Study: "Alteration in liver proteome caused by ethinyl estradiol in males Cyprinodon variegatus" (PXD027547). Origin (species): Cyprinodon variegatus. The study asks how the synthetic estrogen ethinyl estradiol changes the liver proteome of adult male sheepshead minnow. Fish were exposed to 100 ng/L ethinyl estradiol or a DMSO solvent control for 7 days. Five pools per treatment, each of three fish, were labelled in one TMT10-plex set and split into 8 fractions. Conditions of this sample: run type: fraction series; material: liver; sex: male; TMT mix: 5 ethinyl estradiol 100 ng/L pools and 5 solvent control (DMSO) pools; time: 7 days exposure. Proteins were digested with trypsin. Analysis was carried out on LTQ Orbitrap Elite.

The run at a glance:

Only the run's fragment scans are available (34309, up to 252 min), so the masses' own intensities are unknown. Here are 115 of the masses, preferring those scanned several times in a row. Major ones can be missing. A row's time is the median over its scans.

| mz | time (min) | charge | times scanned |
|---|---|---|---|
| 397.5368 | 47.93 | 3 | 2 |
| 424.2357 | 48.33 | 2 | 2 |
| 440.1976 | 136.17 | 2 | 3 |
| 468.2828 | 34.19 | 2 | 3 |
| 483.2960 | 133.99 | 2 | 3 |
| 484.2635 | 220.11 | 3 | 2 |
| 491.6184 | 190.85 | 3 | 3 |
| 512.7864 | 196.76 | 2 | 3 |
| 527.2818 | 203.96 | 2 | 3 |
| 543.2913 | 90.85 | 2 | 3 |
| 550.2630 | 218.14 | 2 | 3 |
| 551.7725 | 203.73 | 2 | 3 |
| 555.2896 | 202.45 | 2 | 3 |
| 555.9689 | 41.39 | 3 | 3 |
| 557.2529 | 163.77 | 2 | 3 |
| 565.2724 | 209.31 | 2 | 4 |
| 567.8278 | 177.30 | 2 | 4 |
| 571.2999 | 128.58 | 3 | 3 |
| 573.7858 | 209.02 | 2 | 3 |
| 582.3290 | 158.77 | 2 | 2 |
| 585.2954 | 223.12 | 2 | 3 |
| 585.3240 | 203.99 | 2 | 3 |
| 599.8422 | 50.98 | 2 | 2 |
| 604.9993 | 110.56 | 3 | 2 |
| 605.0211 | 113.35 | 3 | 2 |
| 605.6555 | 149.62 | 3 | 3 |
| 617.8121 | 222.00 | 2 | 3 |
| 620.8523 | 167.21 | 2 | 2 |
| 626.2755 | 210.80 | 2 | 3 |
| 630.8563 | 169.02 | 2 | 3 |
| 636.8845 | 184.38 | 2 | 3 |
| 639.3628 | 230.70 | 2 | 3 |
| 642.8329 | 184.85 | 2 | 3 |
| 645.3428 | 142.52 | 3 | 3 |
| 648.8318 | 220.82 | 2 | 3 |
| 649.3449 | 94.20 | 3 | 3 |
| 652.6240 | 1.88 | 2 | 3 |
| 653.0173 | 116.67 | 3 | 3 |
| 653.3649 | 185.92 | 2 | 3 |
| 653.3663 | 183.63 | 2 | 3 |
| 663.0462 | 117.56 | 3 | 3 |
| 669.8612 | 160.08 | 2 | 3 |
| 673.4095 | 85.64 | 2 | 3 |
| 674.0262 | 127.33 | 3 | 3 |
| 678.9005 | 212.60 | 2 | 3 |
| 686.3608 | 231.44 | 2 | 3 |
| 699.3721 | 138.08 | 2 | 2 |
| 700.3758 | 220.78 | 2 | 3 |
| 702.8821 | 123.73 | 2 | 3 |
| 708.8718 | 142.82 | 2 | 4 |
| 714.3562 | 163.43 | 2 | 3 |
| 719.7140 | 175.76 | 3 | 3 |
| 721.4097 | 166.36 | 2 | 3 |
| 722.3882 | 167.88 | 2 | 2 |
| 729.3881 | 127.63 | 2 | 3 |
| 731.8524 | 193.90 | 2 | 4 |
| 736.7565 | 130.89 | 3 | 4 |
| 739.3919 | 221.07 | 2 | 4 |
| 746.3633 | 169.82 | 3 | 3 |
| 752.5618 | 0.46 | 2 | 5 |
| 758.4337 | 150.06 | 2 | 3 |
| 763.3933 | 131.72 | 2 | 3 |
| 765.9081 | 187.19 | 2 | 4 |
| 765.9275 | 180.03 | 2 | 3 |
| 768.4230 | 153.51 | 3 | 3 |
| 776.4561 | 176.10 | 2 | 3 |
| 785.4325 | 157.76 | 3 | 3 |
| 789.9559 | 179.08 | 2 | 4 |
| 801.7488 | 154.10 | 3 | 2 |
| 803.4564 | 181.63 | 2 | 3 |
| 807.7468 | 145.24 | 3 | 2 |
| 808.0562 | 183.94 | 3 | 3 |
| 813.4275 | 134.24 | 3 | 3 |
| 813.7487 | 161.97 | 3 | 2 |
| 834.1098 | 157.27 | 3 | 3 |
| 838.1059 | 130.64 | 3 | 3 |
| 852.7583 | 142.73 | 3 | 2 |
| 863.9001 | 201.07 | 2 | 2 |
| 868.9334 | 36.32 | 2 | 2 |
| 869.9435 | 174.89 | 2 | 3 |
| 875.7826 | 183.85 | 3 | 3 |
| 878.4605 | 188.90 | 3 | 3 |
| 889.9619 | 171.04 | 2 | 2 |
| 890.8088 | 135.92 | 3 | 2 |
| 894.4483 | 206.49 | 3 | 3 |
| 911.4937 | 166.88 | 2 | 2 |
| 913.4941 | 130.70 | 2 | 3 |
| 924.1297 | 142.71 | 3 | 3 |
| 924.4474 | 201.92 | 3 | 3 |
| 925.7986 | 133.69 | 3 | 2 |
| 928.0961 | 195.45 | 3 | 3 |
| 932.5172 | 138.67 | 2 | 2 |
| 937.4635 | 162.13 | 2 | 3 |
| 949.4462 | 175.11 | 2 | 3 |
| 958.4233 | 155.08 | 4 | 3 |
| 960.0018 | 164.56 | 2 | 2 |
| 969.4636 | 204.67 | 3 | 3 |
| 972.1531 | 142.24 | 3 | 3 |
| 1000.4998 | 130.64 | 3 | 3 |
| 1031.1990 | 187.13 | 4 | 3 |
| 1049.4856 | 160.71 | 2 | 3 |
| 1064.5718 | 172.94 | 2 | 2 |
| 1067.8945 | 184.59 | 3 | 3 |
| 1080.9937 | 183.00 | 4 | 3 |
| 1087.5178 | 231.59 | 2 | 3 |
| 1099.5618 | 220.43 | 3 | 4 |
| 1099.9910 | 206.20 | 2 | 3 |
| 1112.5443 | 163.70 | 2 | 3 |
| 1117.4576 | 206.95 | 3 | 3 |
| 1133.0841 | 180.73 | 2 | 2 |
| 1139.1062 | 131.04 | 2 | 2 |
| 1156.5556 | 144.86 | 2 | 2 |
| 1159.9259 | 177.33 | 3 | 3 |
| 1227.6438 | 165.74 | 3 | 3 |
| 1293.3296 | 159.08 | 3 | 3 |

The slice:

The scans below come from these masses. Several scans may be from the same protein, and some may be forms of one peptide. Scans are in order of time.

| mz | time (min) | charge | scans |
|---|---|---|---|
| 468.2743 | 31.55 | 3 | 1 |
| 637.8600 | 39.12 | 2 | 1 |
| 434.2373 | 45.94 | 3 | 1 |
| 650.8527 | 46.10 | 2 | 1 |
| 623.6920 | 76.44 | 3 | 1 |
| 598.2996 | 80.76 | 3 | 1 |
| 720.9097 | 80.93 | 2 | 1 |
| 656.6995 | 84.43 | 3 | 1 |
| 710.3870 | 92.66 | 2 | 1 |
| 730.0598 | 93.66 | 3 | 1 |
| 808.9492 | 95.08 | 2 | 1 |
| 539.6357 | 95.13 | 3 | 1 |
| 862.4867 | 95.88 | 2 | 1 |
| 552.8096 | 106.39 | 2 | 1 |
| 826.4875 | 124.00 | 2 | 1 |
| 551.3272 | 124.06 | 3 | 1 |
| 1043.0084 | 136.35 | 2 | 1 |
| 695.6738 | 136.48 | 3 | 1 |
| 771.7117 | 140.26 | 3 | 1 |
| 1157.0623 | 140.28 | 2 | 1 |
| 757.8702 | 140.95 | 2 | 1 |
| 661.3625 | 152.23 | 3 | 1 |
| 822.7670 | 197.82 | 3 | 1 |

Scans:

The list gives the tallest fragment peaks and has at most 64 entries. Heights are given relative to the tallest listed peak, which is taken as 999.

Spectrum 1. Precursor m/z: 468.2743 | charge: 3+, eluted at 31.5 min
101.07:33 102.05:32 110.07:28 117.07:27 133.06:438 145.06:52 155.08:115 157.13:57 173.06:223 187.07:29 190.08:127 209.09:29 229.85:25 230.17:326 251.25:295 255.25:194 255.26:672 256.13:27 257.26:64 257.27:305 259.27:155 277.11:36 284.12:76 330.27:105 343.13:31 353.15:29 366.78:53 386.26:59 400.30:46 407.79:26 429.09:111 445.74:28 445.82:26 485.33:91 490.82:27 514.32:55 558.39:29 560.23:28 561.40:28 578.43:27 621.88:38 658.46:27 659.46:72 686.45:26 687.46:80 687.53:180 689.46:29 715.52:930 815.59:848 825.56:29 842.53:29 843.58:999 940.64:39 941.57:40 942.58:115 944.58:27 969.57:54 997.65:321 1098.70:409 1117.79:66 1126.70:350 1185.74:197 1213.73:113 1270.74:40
What it could be:
  K(+229.16)K(+229.16)QPGESGN (confidence 0.90)
From: Glycogen [starch] synthase (A0A3Q2EEA0)
Ions assigned: 101.07 -> Imm-Q, 102.05 -> Imm-E, 117.07 -> internal SG-CO, 133.06 -> y1, 145.06 -> internal SG, 155.08 -> internal PG, 173.06 -> y2-NH3, 187.07 -> internal GE, 190.08 -> y2, 230.17 -> whole tag, 277.11 -> y3, 284.12 -> internal PGE, 330.27 -> a1, 490.82 -> b5-NH3++, 560.23 -> y6, 687.53 -> a2, 715.52 -> b2, 815.59 -> a3, 843.58 -> b3, 940.64 -> b4, 997.65 -> b5, 1098.70 -> a6, 1126.70 -> b6, 1185.74 -> a7, 1213.73 -> b7, 1270.74 -> b8

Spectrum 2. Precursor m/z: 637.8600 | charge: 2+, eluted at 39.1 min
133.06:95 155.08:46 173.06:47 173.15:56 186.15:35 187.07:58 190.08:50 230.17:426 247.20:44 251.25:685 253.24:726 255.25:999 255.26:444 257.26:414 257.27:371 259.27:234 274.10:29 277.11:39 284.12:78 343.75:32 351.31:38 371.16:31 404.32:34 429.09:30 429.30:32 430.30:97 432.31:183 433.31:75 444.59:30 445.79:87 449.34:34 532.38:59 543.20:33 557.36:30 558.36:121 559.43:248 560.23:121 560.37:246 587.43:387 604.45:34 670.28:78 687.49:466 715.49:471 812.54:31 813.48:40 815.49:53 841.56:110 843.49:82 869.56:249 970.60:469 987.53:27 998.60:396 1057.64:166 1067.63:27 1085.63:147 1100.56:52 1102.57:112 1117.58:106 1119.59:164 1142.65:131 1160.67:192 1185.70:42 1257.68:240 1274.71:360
Compared with scan 1, the neutral mass is about 128.10 Da lighter. Shared peaks include scan 1's y1, y2, y3 and y6. Moved by the same mass: scan 1's b2 to 587.43 (b1 here), b3 to 715.49 (b2 here), b4 to 812.54 (b3 here), b5 to 869.56 (b4 here), b6 to 998.60 (b5 here).
What it could be:
  (+229.16)-K(+229.16)QPGESGN (confidence 0.99)
From: Glycogen [starch] synthase (A0A3Q2EEA0)
Ions assigned: 133.06 -> y1, 173.06 -> y2-NH3, 190.08 -> y2, 230.17 -> whole tag, 274.10 -> internal GES, 277.11 -> y3, 284.12 -> internal PGE, 371.16 -> internal PGES, 543.20 -> y6-NH3, 559.43 -> a1, 560.23 -> y6, 587.43 -> b1, 670.28 -> y7-H2O, 687.49 -> a2, 715.49 -> b2, 812.54 -> b3, 841.56 -> a4, 869.56 -> b4, 970.60 -> a5, 998.60 -> b5, 1057.64 -> a6, 1067.63 -> b6-H2O, 1085.63 -> b6, 1142.65 -> b7, 1274.71 -> parent

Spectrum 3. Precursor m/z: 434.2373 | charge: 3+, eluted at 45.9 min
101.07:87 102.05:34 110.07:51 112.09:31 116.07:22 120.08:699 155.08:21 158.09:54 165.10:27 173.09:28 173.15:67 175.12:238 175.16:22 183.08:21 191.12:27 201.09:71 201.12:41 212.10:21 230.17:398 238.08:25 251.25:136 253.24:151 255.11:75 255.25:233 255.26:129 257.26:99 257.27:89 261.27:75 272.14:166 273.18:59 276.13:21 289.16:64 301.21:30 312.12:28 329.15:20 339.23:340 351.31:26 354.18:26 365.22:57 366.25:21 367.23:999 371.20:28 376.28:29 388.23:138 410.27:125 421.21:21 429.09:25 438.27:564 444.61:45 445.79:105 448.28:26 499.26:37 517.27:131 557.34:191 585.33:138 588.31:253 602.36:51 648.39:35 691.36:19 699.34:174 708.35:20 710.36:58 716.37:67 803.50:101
What it could be:
  (+229.16)-HAFQAEVNR (confidence 0.99)
From: Endoplasmin (A0A3Q2FP25)
Ions assigned: 101.07 -> Imm-Q, 102.05 -> Imm-E, 110.07 -> Imm-H, 112.09 -> Imm-R-NH3, 120.08 -> Imm-F, 158.09 -> y1-NH3, 173.09 -> internal AE-CO, 175.12 -> y1, 183.08 -> internal AE-H2O, 201.09 -> internal AE, 230.17 -> whole tag, 272.14 -> y2-NH3, 276.13 -> internal FQ, 289.16 -> y2, 329.15 -> internal QAE, 339.23 -> a1, 367.23 -> b1, 371.20 -> y3-NH3, 388.23 -> y3, 410.27 -> a2, 438.27 -> b2, 499.26 -> y4-H2O, 517.27 -> y4, 557.34 -> a3, 585.33 -> b3, 588.31 -> y5, 699.34 -> y6-NH3, 716.37 -> y6

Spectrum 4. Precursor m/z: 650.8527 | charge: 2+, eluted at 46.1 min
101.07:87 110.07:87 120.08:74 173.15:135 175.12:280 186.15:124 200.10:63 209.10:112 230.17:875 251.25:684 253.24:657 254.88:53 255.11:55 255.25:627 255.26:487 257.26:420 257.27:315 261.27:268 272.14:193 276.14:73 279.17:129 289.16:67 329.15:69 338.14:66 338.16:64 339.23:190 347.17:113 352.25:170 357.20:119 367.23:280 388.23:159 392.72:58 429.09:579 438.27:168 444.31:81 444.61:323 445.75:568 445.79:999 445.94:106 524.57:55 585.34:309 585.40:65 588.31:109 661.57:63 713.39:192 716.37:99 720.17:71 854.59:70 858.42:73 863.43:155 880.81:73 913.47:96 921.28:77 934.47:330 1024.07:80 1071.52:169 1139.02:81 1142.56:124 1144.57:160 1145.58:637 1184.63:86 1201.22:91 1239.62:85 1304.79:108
The same neutral mass as scan 3, at another charge and at about the same time. The peaks in common include scan 3's b1, b2, b3, y1, y2, y3, y5 and y6.
What it could be:
  (+229.16)-HAFQAEVNR (confidence 0.99)
From: Endoplasmin (A0A3Q2FP25)
Ions assigned: 101.07 -> Imm-Q, 110.07 -> Imm-H, 120.08 -> Imm-F, 175.12 -> y1, 230.17 -> whole tag, 272.14 -> y2-NH3, 289.16 -> y2, 329.15 -> internal QAE, 339.23 -> a1, 347.17 -> internal AFQ, 357.20 -> b4++, 367.23 -> b1, 388.23 -> y3, 392.72 -> b5++, 438.27 -> b2, 585.34 -> b3, 588.31 -> y5, 713.39 -> b4, 716.37 -> y6, 863.43 -> y7, 913.47 -> b6, 934.47 -> y8

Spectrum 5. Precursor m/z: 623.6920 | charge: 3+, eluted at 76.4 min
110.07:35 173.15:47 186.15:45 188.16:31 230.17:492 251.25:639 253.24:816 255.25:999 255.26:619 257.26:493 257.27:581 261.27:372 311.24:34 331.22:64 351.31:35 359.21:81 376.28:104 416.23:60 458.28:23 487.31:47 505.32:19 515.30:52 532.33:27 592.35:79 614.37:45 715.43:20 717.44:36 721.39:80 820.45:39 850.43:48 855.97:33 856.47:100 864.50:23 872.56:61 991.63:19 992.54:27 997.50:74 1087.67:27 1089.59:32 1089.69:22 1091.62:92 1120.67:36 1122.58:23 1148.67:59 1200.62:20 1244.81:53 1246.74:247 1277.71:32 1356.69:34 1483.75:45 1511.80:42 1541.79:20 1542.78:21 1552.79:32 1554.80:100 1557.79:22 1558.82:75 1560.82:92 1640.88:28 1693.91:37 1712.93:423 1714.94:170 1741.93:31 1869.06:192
What it could be:
  (+229.16)-EGVK(+229.16)FEESEK(+229.16) (confidence 0.90)
From: Endoplasmin (A0A3Q2FP25)
Ions assigned: 230.17 -> whole tag, 331.22 -> a1, 359.21 -> b1, 376.28 -> y1, 416.23 -> b2, 487.31 -> a3, 505.32 -> y2, 515.30 -> b3, 592.35 -> y3, 721.39 -> y4, 850.43 -> y5, 872.56 -> b4, 997.50 -> y6, 1120.67 -> a6, 1148.67 -> b6, 1277.71 -> b7, 1869.06 -> parent

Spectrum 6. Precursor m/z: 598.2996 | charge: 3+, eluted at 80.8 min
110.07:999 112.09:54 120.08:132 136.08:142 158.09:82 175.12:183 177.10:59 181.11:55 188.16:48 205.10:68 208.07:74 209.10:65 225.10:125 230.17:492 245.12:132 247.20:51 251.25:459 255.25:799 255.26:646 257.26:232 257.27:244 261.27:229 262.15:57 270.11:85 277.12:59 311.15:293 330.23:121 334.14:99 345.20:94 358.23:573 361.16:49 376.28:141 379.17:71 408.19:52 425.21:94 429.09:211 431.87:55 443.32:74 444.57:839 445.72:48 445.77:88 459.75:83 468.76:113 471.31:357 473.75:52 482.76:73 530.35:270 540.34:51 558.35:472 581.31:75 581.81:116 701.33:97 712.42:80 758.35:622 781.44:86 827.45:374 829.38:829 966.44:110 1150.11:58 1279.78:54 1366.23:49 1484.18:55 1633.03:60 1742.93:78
What it could be:
  (+229.16)-QLSPGN(+0.98)HAGFEYSR (confidence 0.99)
From: Cystathionine gamma-lyase (A0A3Q2CUV2)
Ions assigned: 110.07 -> Imm-H, 112.09 -> Imm-R-NH3, 120.08 -> Imm-F, 136.08 -> Imm-Y, 158.09 -> y1-NH3, 175.12 -> y1, 177.10 -> internal GF-CO, 181.11 -> internal HA-CO, 205.10 -> internal GF, 209.10 -> internal HA, 230.17 -> whole tag, 245.12 -> y2-NH3, 262.15 -> y2, 270.11 -> internal PGN(+0.98), 277.12 -> internal FE, 330.23 -> a1, 334.14 -> internal GFE, 358.23 -> b1, 408.19 -> y3-NH3, 425.21 -> y3, 443.32 -> a2, 471.31 -> b2, 473.75 -> b7-H2O++, 482.76 -> b7++, 530.35 -> a3, 540.34 -> b3-H2O, 558.35 -> b3, 701.33 -> y5, 712.42 -> b5, 758.35 -> y6, 827.45 -> b6, 829.38 -> y7, 966.44 -> y8

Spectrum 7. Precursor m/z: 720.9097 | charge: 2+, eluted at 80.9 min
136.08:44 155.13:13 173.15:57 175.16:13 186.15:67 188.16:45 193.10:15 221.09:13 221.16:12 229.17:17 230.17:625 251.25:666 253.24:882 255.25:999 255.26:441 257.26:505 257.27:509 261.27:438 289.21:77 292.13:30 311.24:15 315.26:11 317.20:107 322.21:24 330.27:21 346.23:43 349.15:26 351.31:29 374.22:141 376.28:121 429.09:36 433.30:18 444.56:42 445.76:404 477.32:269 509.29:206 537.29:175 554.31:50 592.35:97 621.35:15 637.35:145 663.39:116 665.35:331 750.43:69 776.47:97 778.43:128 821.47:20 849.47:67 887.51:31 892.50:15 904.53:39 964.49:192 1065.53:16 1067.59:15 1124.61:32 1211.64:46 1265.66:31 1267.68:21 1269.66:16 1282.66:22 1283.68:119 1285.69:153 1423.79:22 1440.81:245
What it could be:
  (+229.16)-SGYQLADTK(+229.16) (confidence 0.99)
From: Endoplasmin (A0A3Q2FP25)
Ions assigned: 136.08 -> Imm-Y, 230.17 -> whole tag, 289.21 -> a1, 317.20 -> b1, 346.23 -> a2, 349.15 -> internal GYQ, 374.22 -> b2, 376.28 -> y1, 477.32 -> y2, 509.29 -> a3, 537.29 -> b3, 592.35 -> y3, 637.35 -> a4, 663.39 -> y4, 665.35 -> b4, 750.43 -> a5, 776.47 -> y5, 778.43 -> b5, 821.47 -> a6, 849.47 -> b6, 887.51 -> y6-NH3, 904.53 -> y6, 964.49 -> b7, 1065.53 -> b8, 1067.59 -> y7, 1124.61 -> y8, 1440.81 -> parent

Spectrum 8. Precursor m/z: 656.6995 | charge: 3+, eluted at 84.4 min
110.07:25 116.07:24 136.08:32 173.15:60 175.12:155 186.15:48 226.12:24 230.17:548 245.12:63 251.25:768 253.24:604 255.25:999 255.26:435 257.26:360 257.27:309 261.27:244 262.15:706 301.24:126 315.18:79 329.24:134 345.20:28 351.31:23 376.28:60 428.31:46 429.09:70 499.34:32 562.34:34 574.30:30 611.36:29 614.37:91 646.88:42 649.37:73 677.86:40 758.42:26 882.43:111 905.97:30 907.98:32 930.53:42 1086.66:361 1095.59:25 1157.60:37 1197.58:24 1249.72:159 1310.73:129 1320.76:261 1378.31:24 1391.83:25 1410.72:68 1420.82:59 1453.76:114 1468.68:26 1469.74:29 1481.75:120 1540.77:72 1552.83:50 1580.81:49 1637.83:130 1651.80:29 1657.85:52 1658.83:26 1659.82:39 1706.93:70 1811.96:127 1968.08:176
What it could be:
  (+229.16)-VVADK(+229.16)DYAVTAN(+0.98)SR (confidence 0.98)
From: L-lactate dehydrogenase (A0A3Q2GQM8)
Ions assigned: 136.08 -> Imm-Y, 175.12 -> y1, 230.17 -> whole tag, 245.12 -> y2-NH3, 262.15 -> y2, 301.24 -> a1, 329.24 -> b1, 428.31 -> b2, 499.34 -> b3, 614.37 -> b4, 677.86 -> y10++, 882.43 -> y8, 1086.66 -> b6, 1249.72 -> b7, 1320.76 -> b8, 1469.74 -> y11, 1540.77 -> y12, 1706.93 -> b12, 1968.08 -> parent

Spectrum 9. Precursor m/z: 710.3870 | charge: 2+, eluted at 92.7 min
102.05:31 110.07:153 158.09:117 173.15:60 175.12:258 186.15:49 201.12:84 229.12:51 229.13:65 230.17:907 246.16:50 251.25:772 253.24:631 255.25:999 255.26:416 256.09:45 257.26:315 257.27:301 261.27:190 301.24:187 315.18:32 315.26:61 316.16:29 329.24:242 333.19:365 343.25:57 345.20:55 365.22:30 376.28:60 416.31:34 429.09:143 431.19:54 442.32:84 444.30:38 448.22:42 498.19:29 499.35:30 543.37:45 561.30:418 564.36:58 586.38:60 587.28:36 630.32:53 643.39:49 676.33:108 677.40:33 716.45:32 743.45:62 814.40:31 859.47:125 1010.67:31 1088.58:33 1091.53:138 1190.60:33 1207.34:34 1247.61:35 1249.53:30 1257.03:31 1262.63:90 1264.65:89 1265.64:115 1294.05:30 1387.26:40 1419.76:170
What it could be:
  (+229.16)-VIGSGTN(+0.98)LDSAR (confidence 0.99)
From: L-lactate dehydrogenase (A0A3Q2GQM8)
Ions assigned: 158.09 -> y1-NH3, 175.12 -> y1, 229.13 -> y2-NH3, 230.17 -> whole tag, 246.16 -> y2, 301.24 -> a1, 315.18 -> y3-H2O, 316.16 -> y3-NH3, 329.24 -> b1, 333.19 -> y3, 431.19 -> y4-NH3, 442.32 -> b2, 448.22 -> y4, 499.35 -> b3, 561.30 -> y5, 586.38 -> b4, 643.39 -> b5, 676.33 -> y6, 859.47 -> b7, 1091.53 -> y11, 1419.76 -> parent

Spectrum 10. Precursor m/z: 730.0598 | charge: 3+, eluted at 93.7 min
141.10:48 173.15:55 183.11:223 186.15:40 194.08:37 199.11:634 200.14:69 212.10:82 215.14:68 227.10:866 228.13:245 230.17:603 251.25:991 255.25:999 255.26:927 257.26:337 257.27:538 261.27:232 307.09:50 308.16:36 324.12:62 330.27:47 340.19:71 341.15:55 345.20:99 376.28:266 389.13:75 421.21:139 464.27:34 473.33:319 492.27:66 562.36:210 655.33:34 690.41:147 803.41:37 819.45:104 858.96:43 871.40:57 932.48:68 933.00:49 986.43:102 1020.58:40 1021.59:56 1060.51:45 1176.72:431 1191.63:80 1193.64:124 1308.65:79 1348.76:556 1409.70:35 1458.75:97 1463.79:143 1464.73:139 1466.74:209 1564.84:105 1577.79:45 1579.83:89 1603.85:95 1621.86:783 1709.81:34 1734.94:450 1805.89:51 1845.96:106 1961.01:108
What it could be:
  LNPEIGTDGDK(+229.16)EQWK(+229.16) (confidence 0.99)
From: L-lactate dehydrogenase (A0A3Q2GQM8)
Ions assigned: 200.14 -> a2, 228.13 -> b2, 230.17 -> whole tag, 308.16 -> b3-NH3, 340.19 -> internal PEI, 341.15 -> internal NPE, 376.28 -> y1, 389.13 -> internal TDGD, 562.36 -> y2, 690.41 -> y3, 819.45 -> y4, 858.96 -> y11-H2O++, 1176.72 -> y5, 1348.76 -> y7, 1463.79 -> y8, 1564.84 -> y9, 1603.85 -> y10-H2O, 1621.86 -> y10, 1734.94 -> y11, 1845.96 -> y12-H2O

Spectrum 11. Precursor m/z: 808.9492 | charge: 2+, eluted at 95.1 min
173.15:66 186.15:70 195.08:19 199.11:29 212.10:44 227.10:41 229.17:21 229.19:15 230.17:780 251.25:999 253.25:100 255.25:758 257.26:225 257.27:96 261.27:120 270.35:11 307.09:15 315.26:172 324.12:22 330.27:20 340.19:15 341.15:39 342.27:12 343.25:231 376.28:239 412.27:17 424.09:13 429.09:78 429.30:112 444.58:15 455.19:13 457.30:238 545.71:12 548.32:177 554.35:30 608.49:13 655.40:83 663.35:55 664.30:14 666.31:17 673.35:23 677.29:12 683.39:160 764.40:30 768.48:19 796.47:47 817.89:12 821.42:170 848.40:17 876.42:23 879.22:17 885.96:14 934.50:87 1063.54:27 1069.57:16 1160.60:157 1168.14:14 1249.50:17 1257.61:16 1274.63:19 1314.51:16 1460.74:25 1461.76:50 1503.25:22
What it could be:
  (+229.16)-LNPEIGTDGDK(+229.16) (confidence 0.99)
From: L-lactate dehydrogenase (A0A3Q2GQM8)
Ions assigned: 230.17 -> whole tag, 315.26 -> a1, 340.19 -> internal PEI, 341.15 -> internal NPE, 343.25 -> b1, 376.28 -> y1, 429.30 -> a2, 457.30 -> b2, 548.32 -> y3, 554.35 -> b3, 655.40 -> a4, 663.35 -> y4, 683.39 -> b4, 764.40 -> y5, 768.48 -> a5, 796.47 -> b5, 821.42 -> y6, 934.50 -> y7, 1063.54 -> y8, 1069.57 -> b8, 1160.60 -> y9, 1257.61 -> y10-NH3, 1274.63 -> y10

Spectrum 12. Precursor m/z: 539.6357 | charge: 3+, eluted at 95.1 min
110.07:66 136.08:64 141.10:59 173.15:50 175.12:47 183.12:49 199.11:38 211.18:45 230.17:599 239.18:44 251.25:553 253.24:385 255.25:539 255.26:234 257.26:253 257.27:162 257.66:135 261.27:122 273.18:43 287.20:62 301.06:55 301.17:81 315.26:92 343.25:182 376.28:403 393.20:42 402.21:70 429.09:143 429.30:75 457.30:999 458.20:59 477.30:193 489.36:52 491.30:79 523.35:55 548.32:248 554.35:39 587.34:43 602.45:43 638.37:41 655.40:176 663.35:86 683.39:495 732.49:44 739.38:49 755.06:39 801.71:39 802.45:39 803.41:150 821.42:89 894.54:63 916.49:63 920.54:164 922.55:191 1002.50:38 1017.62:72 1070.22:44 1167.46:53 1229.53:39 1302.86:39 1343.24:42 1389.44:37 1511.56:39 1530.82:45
The same neutral mass as scan 11, at another charge and at about the same time. Shared peaks include scan 11's b1, b2, b3, b4, y1, y3, y4 and y6.
What it could be:
  (+229.16)-LNPEIGTDGDK(+229.16) (confidence 0.99)
From: L-lactate dehydrogenase (A0A3Q2GQM8)
Ions assigned: 230.17 -> whole tag, 315.26 -> a1, 343.25 -> b1, 376.28 -> y1, 402.21 -> y6-H2O++, 429.30 -> a2, 457.30 -> b2, 491.30 -> y2, 548.32 -> y3, 554.35 -> b3, 655.40 -> a4, 663.35 -> y4, 683.39 -> b4, 803.41 -> y6-H2O, 821.42 -> y6, 916.49 -> y7-H2O

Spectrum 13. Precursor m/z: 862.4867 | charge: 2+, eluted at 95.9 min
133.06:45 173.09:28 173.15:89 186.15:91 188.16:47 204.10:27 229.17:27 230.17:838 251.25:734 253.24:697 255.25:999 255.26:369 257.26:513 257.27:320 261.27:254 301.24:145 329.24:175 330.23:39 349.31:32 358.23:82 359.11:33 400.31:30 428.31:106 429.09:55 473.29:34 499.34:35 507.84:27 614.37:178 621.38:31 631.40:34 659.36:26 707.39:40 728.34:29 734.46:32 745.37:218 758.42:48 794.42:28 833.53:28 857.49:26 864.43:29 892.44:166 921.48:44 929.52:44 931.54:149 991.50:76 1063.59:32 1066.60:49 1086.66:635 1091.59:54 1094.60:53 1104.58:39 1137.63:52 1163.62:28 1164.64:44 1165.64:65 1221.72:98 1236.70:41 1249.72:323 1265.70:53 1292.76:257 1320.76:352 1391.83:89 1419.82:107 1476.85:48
Relative to scan 8, the neutral mass is about 244.12 Da lighter. The peaks in common include that scan's b1, b2, b3, b4, b6, b7 and b8.
What it could be:
  (+229.16)-VVADK(+229.16)DYAVTAN (confidence 0.99)
From: L-lactate dehydrogenase (A0A3Q2GQM8)
Ions assigned: 133.06 -> y1, 204.10 -> y2, 230.17 -> whole tag, 301.24 -> a1, 329.24 -> b1, 400.31 -> a2, 428.31 -> b2, 499.34 -> b3, 614.37 -> b4, 659.36 -> internal ADK(+229.16)D, 707.39 -> internal K(+229.16)DYA, 1086.66 -> b6, 1221.72 -> a7, 1249.72 -> b7, 1292.76 -> a8, 1320.76 -> b8, 1391.83 -> a9, 1419.82 -> b9

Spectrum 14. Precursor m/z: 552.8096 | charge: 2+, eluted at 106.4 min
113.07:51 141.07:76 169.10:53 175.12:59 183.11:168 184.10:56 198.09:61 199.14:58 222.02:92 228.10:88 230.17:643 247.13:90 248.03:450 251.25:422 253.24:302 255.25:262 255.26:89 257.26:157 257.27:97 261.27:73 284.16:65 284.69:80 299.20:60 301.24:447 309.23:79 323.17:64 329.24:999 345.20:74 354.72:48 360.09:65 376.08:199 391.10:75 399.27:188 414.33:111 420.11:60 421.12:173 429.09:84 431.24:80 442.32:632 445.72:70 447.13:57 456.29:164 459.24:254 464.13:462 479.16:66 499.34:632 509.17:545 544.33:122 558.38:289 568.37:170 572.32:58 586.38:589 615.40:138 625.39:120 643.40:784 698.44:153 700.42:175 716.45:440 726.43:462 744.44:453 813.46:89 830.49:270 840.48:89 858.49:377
Compared with scan 9, the neutral mass is about 315.15 Da lighter. The peaks in common include that scan's b1, b2, b3, b4 and b5.
What it could be:
  (+229.16)-VIGSGTNLD (confidence 0.99)
From: L-lactate dehydrogenase (A0A3Q2GQM8)
Ions assigned: 230.17 -> whole tag, 247.13 -> y2, 301.24 -> a1, 329.24 -> b1, 414.33 -> a2, 442.32 -> b2, 499.34 -> b3, 558.38 -> a4, 568.37 -> b4-H2O, 586.38 -> b4, 615.40 -> a5, 625.39 -> b5-H2O, 643.40 -> b5, 716.45 -> a6, 726.43 -> b6-H2O, 744.44 -> b6, 830.49 -> a7, 840.48 -> b7-H2O, 858.49 -> b7

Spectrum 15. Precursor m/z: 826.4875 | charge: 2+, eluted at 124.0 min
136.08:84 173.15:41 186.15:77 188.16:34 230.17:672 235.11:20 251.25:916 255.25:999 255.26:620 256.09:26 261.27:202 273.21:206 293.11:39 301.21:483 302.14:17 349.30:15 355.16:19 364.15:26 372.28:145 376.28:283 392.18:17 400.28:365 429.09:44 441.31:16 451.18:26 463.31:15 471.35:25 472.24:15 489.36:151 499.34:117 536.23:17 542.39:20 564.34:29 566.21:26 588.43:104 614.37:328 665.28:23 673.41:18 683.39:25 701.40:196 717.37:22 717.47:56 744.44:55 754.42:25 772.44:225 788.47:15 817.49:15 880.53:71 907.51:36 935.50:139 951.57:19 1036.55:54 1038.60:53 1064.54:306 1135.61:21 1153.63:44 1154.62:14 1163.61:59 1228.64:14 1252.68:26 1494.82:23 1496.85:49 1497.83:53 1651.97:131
What it could be:
  (+229.16)-AVVDSAYEVIK(+229.16) (confidence 0.99)
From: L-lactate dehydrogenase (A0A3Q2GQM8)
Ions assigned: 136.08 -> Imm-Y, 230.17 -> whole tag, 235.11 -> internal AY, 273.21 -> a1, 293.11 -> internal YE, 301.21 -> b1, 302.14 -> internal VDS, 364.15 -> internal AYE, 372.28 -> a2, 376.28 -> y1, 392.18 -> internal YEV, 400.28 -> b2, 451.18 -> internal SAYE, 471.35 -> a3, 489.36 -> y2, 499.34 -> b3, 588.43 -> y3, 614.37 -> b4, 673.41 -> a5, 683.39 -> b5-H2O, 701.40 -> b5, 717.47 -> y4, 744.44 -> a6, 754.42 -> b6-H2O, 772.44 -> b6, 817.49 -> parent-H2O++, 880.53 -> y5, 907.51 -> a7, 935.50 -> b7, 951.57 -> y6, 1036.55 -> a8, 1038.60 -> y7, 1064.54 -> b8, 1153.63 -> y8, 1163.61 -> b9, 1651.97 -> parent

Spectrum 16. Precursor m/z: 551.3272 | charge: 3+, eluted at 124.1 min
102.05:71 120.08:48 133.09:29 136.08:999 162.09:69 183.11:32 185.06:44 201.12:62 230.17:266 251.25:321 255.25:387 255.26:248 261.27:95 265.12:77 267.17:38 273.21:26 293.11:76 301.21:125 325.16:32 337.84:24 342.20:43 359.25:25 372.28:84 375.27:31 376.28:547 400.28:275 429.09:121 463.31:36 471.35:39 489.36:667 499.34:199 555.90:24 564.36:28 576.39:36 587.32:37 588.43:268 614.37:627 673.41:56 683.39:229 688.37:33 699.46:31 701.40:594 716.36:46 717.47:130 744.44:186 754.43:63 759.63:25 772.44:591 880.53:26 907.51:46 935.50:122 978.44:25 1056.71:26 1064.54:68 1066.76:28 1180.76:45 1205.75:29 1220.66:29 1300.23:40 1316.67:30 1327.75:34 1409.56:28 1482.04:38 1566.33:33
The same neutral mass as scan 15, in a different charge state and at about the same time. Shared peaks include that scan's b6, b7, b8, y1, y2, y3, y4 and y5.
What it could be:
  (+229.16)-AVVDSAYEVIK(+229.16) (confidence 0.99)
From: L-lactate dehydrogenase (A0A3Q2GQM8)
Ions assigned: 102.05 -> Imm-E, 136.08 -> Imm-Y, 230.17 -> whole tag, 265.12 -> internal YE-CO, 273.21 -> a1, 293.11 -> internal YE, 301.21 -> b1, 342.20 -> internal EVI, 359.25 -> y1-NH3, 372.28 -> a2, 376.28 -> y1, 400.28 -> b2, 471.35 -> a3, 489.36 -> y2, 499.34 -> b3, 588.43 -> y3, 614.37 -> b4, 673.41 -> a5, 683.39 -> b5-H2O, 699.46 -> y4-H2O, 701.40 -> b5, 717.47 -> y4, 744.44 -> a6, 754.43 -> b6-H2O, 772.44 -> b6, 880.53 -> y5, 907.51 -> a7, 935.50 -> b7, 1064.54 -> b8

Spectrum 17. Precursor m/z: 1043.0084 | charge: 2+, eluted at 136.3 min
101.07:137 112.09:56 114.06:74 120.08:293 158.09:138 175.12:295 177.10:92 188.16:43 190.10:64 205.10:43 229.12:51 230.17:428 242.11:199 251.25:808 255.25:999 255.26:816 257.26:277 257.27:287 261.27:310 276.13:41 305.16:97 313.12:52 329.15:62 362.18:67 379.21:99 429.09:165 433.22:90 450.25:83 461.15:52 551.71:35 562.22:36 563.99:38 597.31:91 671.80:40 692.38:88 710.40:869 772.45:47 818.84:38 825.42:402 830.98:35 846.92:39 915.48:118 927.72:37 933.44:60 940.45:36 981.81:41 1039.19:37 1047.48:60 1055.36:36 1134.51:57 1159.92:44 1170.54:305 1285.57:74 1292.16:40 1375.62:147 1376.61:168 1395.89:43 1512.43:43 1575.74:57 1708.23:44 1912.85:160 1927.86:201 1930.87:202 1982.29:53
What it could be:
  (+42.01)-AQSNK(+229.16)DETDDLFAGFR (confidence 0.99)
From: Cystathionine gamma-lyase (A0A3Q2CUV2)
Ions assigned: 101.07 -> Imm-Q, 112.09 -> Imm-R-NH3, 114.06 -> b1, 120.08 -> Imm-F, 158.09 -> y1-NH3, 175.12 -> y1, 230.17 -> whole tag, 242.11 -> b2, 276.13 -> internal FAG, 305.16 -> y2-NH3, 329.15 -> b3, 362.18 -> y3-NH3, 379.21 -> y3, 433.22 -> y4-NH3, 450.25 -> y4, 461.15 -> internal DETD, 597.31 -> y5, 710.40 -> y6, 825.42 -> y7, 915.48 -> b6, 940.45 -> y8, 1170.54 -> y10, 1285.57 -> y11, 1375.62 -> b10

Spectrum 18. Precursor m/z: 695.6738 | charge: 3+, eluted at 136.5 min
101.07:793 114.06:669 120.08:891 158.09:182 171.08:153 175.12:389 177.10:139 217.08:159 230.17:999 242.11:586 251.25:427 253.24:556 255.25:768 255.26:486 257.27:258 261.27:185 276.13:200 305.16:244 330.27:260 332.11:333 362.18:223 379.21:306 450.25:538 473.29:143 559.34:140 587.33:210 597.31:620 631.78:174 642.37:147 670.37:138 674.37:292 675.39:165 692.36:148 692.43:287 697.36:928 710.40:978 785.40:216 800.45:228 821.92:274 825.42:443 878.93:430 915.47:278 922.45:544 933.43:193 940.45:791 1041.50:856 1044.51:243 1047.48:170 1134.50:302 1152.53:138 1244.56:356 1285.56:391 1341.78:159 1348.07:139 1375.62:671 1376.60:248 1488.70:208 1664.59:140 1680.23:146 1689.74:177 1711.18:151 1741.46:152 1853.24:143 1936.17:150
The same neutral mass as scan 17, in a different charge state and at about the same time. Shared peaks include scan 17's y1, y3, y4, y5, y6, y7, y8 and y11.
What it could be:
  (+42.01)-AQSNK(+229.16)DETDDLFAGFR (confidence 0.99)
From: Cystathionine gamma-lyase (A0A3Q2CUV2)
Ions assigned: 101.07 -> Imm-Q, 114.06 -> b1, 120.08 -> Imm-F, 158.09 -> y1-NH3, 175.12 -> y1, 217.08 -> internal TD, 230.17 -> whole tag, 242.11 -> b2, 276.13 -> internal FAG, 305.16 -> y2-NH3, 332.11 -> internal TDD, 362.18 -> y3-NH3, 379.21 -> y3, 450.25 -> y4, 473.29 -> internal K(+229.16)D, 559.34 -> internal SNK(+229.16), 587.33 -> internal NK(+229.16)D, 597.31 -> y5, 674.37 -> internal SNK(+229.16)D, 710.40 -> y6, 800.45 -> b5, 821.92 -> y12++, 825.42 -> y7, 878.93 -> y13++, 915.47 -> b6, 922.45 -> y14++, 940.45 -> y8, 1041.50 -> y9, 1044.51 -> b7, 1152.53 -> y10-H2O, 1285.56 -> y11, 1375.62 -> b10, 1488.70 -> b11

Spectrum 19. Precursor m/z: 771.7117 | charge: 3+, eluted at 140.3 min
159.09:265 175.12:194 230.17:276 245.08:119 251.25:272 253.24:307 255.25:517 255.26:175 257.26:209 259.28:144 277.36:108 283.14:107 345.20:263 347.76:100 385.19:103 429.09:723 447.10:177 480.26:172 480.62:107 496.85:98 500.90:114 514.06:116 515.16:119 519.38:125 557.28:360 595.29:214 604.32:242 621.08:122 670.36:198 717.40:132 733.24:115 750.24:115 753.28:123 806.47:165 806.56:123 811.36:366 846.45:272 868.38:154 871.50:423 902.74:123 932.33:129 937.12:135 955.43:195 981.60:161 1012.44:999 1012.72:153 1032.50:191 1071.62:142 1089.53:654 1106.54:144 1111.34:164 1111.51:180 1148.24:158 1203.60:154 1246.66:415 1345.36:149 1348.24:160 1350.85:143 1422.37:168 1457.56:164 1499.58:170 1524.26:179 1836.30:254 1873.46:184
What it could be:
  (+229.16)-SYDTDGSGVIGADELPNAFR (confidence 0.99)
From: Calpain, small subunit 1 a (A0A3Q2CHR3)
Ions assigned: 175.12 -> y1, 230.17 -> whole tag, 283.14 -> internal PNA, 480.26 -> b2, 595.29 -> b3, 604.32 -> y5, 717.40 -> y6, 811.36 -> b5, 846.45 -> y7, 868.38 -> b6, 955.43 -> b7, 1012.44 -> b8, 1032.50 -> y9, 1089.53 -> y10, 1111.51 -> b9

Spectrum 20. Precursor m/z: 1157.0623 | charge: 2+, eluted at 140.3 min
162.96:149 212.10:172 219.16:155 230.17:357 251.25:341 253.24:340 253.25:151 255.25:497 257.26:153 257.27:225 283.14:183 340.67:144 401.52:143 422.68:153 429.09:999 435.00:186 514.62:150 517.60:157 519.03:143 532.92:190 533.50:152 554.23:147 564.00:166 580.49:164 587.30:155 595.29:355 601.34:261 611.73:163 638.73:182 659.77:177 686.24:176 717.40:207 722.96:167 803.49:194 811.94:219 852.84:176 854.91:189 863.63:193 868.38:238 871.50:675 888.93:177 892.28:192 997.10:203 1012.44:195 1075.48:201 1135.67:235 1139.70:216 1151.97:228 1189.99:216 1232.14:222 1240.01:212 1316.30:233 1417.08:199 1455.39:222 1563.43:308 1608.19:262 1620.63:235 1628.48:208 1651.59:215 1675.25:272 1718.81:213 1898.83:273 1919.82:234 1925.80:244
The same neutral mass as scan 19, in a different charge state and at about the same time. Recurring here: that scan's b3, b6, b8 and y6.
What it could be:
  (+229.16)-SYDTDGSGVIGADELPNAFR (confidence 0.60)
From: Calpain, small subunit 1 a (A0A3Q2CHR3), if the peptide is right
Ions assigned: 230.17 -> whole tag, 587.30 -> y5-NH3, 595.29 -> b3, 717.40 -> y6, 868.38 -> b6, 1012.44 -> b8, 1718.81 -> y17

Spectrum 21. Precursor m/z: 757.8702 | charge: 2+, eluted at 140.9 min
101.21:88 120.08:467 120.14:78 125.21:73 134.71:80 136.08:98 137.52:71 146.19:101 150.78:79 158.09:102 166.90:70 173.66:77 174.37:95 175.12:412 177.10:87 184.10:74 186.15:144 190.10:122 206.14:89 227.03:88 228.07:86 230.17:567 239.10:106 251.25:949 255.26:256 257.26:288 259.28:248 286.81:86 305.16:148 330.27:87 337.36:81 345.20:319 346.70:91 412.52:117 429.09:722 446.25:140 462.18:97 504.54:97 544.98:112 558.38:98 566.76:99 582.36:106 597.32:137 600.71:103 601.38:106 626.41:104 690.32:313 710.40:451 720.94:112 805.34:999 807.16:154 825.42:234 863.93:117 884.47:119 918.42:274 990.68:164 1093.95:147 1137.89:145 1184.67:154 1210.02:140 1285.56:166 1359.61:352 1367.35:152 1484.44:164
Relative to scan 18, the neutral mass is about 570.27 Da lighter. Shared peaks include scan 18's y1, y5, y6 and y7. Shifted by that mass: that scan's b6 to 345.20 (b1 here), b10 to 805.34 (b5 here), b11 to 918.42 (b6 here).
What it could be:
  (+229.16)-DETDDLFAGFR (confidence 0.98)
From: Cystathionine gamma-lyase (A0A3Q2CUV2)
Ions assigned: 120.08 -> Imm-F, 158.09 -> y1-NH3, 175.12 -> y1, 230.17 -> whole tag, 305.16 -> y2-NH3, 345.20 -> b1, 446.25 -> a2, 597.32 -> y5, 690.32 -> b4, 710.40 -> y6, 805.34 -> b5, 825.42 -> y7, 918.42 -> b6

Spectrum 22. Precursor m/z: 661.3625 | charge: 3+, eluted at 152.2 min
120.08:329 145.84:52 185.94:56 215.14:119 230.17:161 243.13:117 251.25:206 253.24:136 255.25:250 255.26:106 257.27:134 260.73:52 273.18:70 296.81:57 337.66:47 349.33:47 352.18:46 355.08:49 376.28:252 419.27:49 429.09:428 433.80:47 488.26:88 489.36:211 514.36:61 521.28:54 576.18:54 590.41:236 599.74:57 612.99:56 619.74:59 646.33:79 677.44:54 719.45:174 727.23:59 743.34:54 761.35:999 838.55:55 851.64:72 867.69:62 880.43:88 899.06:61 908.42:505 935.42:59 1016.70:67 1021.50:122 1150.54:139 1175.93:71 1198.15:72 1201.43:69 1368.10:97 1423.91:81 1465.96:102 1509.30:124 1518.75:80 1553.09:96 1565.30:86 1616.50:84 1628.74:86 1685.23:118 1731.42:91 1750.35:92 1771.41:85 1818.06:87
What it could be:
  (+229.16)-EEASDFLELETIK(+229.16) (confidence 0.99)
From: Endoplasmin (A0A3Q2FP25)
Ions assigned: 120.08 -> Imm-F, 215.14 -> internal TI, 230.17 -> whole tag, 243.13 -> internal LE, 376.28 -> y1, 488.26 -> b2, 489.36 -> y2, 590.41 -> y3, 646.33 -> b4, 719.45 -> y4, 743.34 -> b5-H2O, 761.35 -> b5, 880.43 -> a6, 908.42 -> b6, 1021.50 -> b7, 1150.54 -> b8

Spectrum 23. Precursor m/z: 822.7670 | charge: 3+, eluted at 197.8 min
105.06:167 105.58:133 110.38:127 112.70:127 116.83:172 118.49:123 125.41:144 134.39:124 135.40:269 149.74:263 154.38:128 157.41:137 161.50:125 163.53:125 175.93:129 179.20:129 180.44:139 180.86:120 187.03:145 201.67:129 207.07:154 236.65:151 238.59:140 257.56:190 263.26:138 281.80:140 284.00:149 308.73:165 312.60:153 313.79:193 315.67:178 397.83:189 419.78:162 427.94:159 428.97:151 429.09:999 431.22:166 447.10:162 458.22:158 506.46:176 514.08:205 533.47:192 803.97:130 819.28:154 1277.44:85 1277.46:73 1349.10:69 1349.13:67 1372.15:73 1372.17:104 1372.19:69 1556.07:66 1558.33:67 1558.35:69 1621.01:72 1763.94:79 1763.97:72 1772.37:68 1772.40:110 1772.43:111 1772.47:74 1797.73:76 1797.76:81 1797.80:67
What it could be: unidentified

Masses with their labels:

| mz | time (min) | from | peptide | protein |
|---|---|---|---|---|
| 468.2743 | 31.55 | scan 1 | K(+229.16)K(+229.16)QPGESGN | Glycogen [starch] synthase (A0A3Q2EEA0) |
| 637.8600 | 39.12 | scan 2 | (+229.16)-K(+229.16)QPGESGN | Glycogen [starch] synthase (A0A3Q2EEA0) |
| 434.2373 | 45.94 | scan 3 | (+229.16)-HAFQAEVNR | Endoplasmin (A0A3Q2FP25) |
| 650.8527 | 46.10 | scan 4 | (+229.16)-HAFQAEVNR | Endoplasmin (A0A3Q2FP25) |
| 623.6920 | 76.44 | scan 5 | (+229.16)-EGVK(+229.16)FEESEK(+229.16) | Endoplasmin (A0A3Q2FP25) |
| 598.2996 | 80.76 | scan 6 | (+229.16)-QLSPGN(+0.98)HAGFEYSR | Cystathionine gamma-lyase (A0A3Q2CUV2) |
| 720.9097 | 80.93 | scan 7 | (+229.16)-SGYQLADTK(+229.16) | Endoplasmin (A0A3Q2FP25) |
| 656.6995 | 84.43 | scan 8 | (+229.16)-VVADK(+229.16)DYAVTAN(+0.98)SR | L-lactate dehydrogenase (A0A3Q2GQM8) |
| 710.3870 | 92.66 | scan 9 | (+229.16)-VIGSGTN(+0.98)LDSAR | L-lactate dehydrogenase (A0A3Q2GQM8) |
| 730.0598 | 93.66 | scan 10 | LNPEIGTDGDK(+229.16)EQWK(+229.16) | L-lactate dehydrogenase (A0A3Q2GQM8) |
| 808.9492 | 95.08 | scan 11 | (+229.16)-LNPEIGTDGDK(+229.16) | L-lactate dehydrogenase (A0A3Q2GQM8) |
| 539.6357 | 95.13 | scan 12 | (+229.16)-LNPEIGTDGDK(+229.16) | L-lactate dehydrogenase (A0A3Q2GQM8) |
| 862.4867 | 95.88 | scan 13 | (+229.16)-VVADK(+229.16)DYAVTAN | L-lactate dehydrogenase (A0A3Q2GQM8) |
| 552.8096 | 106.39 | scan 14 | (+229.16)-VIGSGTNLD | L-lactate dehydrogenase (A0A3Q2GQM8) |
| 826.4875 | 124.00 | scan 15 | (+229.16)-AVVDSAYEVIK(+229.16) | L-lactate dehydrogenase (A0A3Q2GQM8) |
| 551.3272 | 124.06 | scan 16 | (+229.16)-AVVDSAYEVIK(+229.16) | L-lactate dehydrogenase (A0A3Q2GQM8) |
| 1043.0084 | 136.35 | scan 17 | (+42.01)-AQSNK(+229.16)DETDDLFAGFR | Cystathionine gamma-lyase (A0A3Q2CUV2) |
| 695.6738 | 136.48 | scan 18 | (+42.01)-AQSNK(+229.16)DETDDLFAGFR | Cystathionine gamma-lyase (A0A3Q2CUV2) |
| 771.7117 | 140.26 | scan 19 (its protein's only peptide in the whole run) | (+229.16)-SYDTDGSGVIGADELPNAFR | Calpain, small subunit 1 a (A0A3Q2CHR3) (rests on one peptide) |
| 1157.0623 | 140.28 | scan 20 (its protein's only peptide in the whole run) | (+229.16)-SYDTDGSGVIGADELPNAFR (uncertain) | Calpain, small subunit 1 a (A0A3Q2CHR3), if the peptide is right (rests on one peptide) |
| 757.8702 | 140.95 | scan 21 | (+229.16)-DETDDLFAGFR | Cystathionine gamma-lyase (A0A3Q2CUV2) |
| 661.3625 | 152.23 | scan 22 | (+229.16)-EEASDFLELETIK(+229.16) | Endoplasmin (A0A3Q2FP25) |
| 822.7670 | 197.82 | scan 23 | unknown | - |

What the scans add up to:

- Scans 1 and 2: 2 peptides of Glycogen [starch] synthase (A0A3Q2EEA0). These scans cover residues 641-649 of its 649 residues.
- Scans 3, 4, 5, 7 and 22: 4 peptides of Endoplasmin (A0A3Q2FP25). These scans cover residues 76-84, 253-265, 596-605 and 727-735 of its 796 residues.
- Scans 6, 17, 18 and 21: 3 peptides of Cystathionine gamma-lyase (A0A3Q2CUV2). These scans cover residues 2-17 and 54-67 of its 408 residues.
- Scans 8, 9, 10, 11, 12, 13, 14, 15 and 16: 7 peptides of L-lactate dehydrogenase (A0A3Q2GQM8). These scans cover residues 78-91, 159-170, 215-229 and 234-244 of its 334 residues.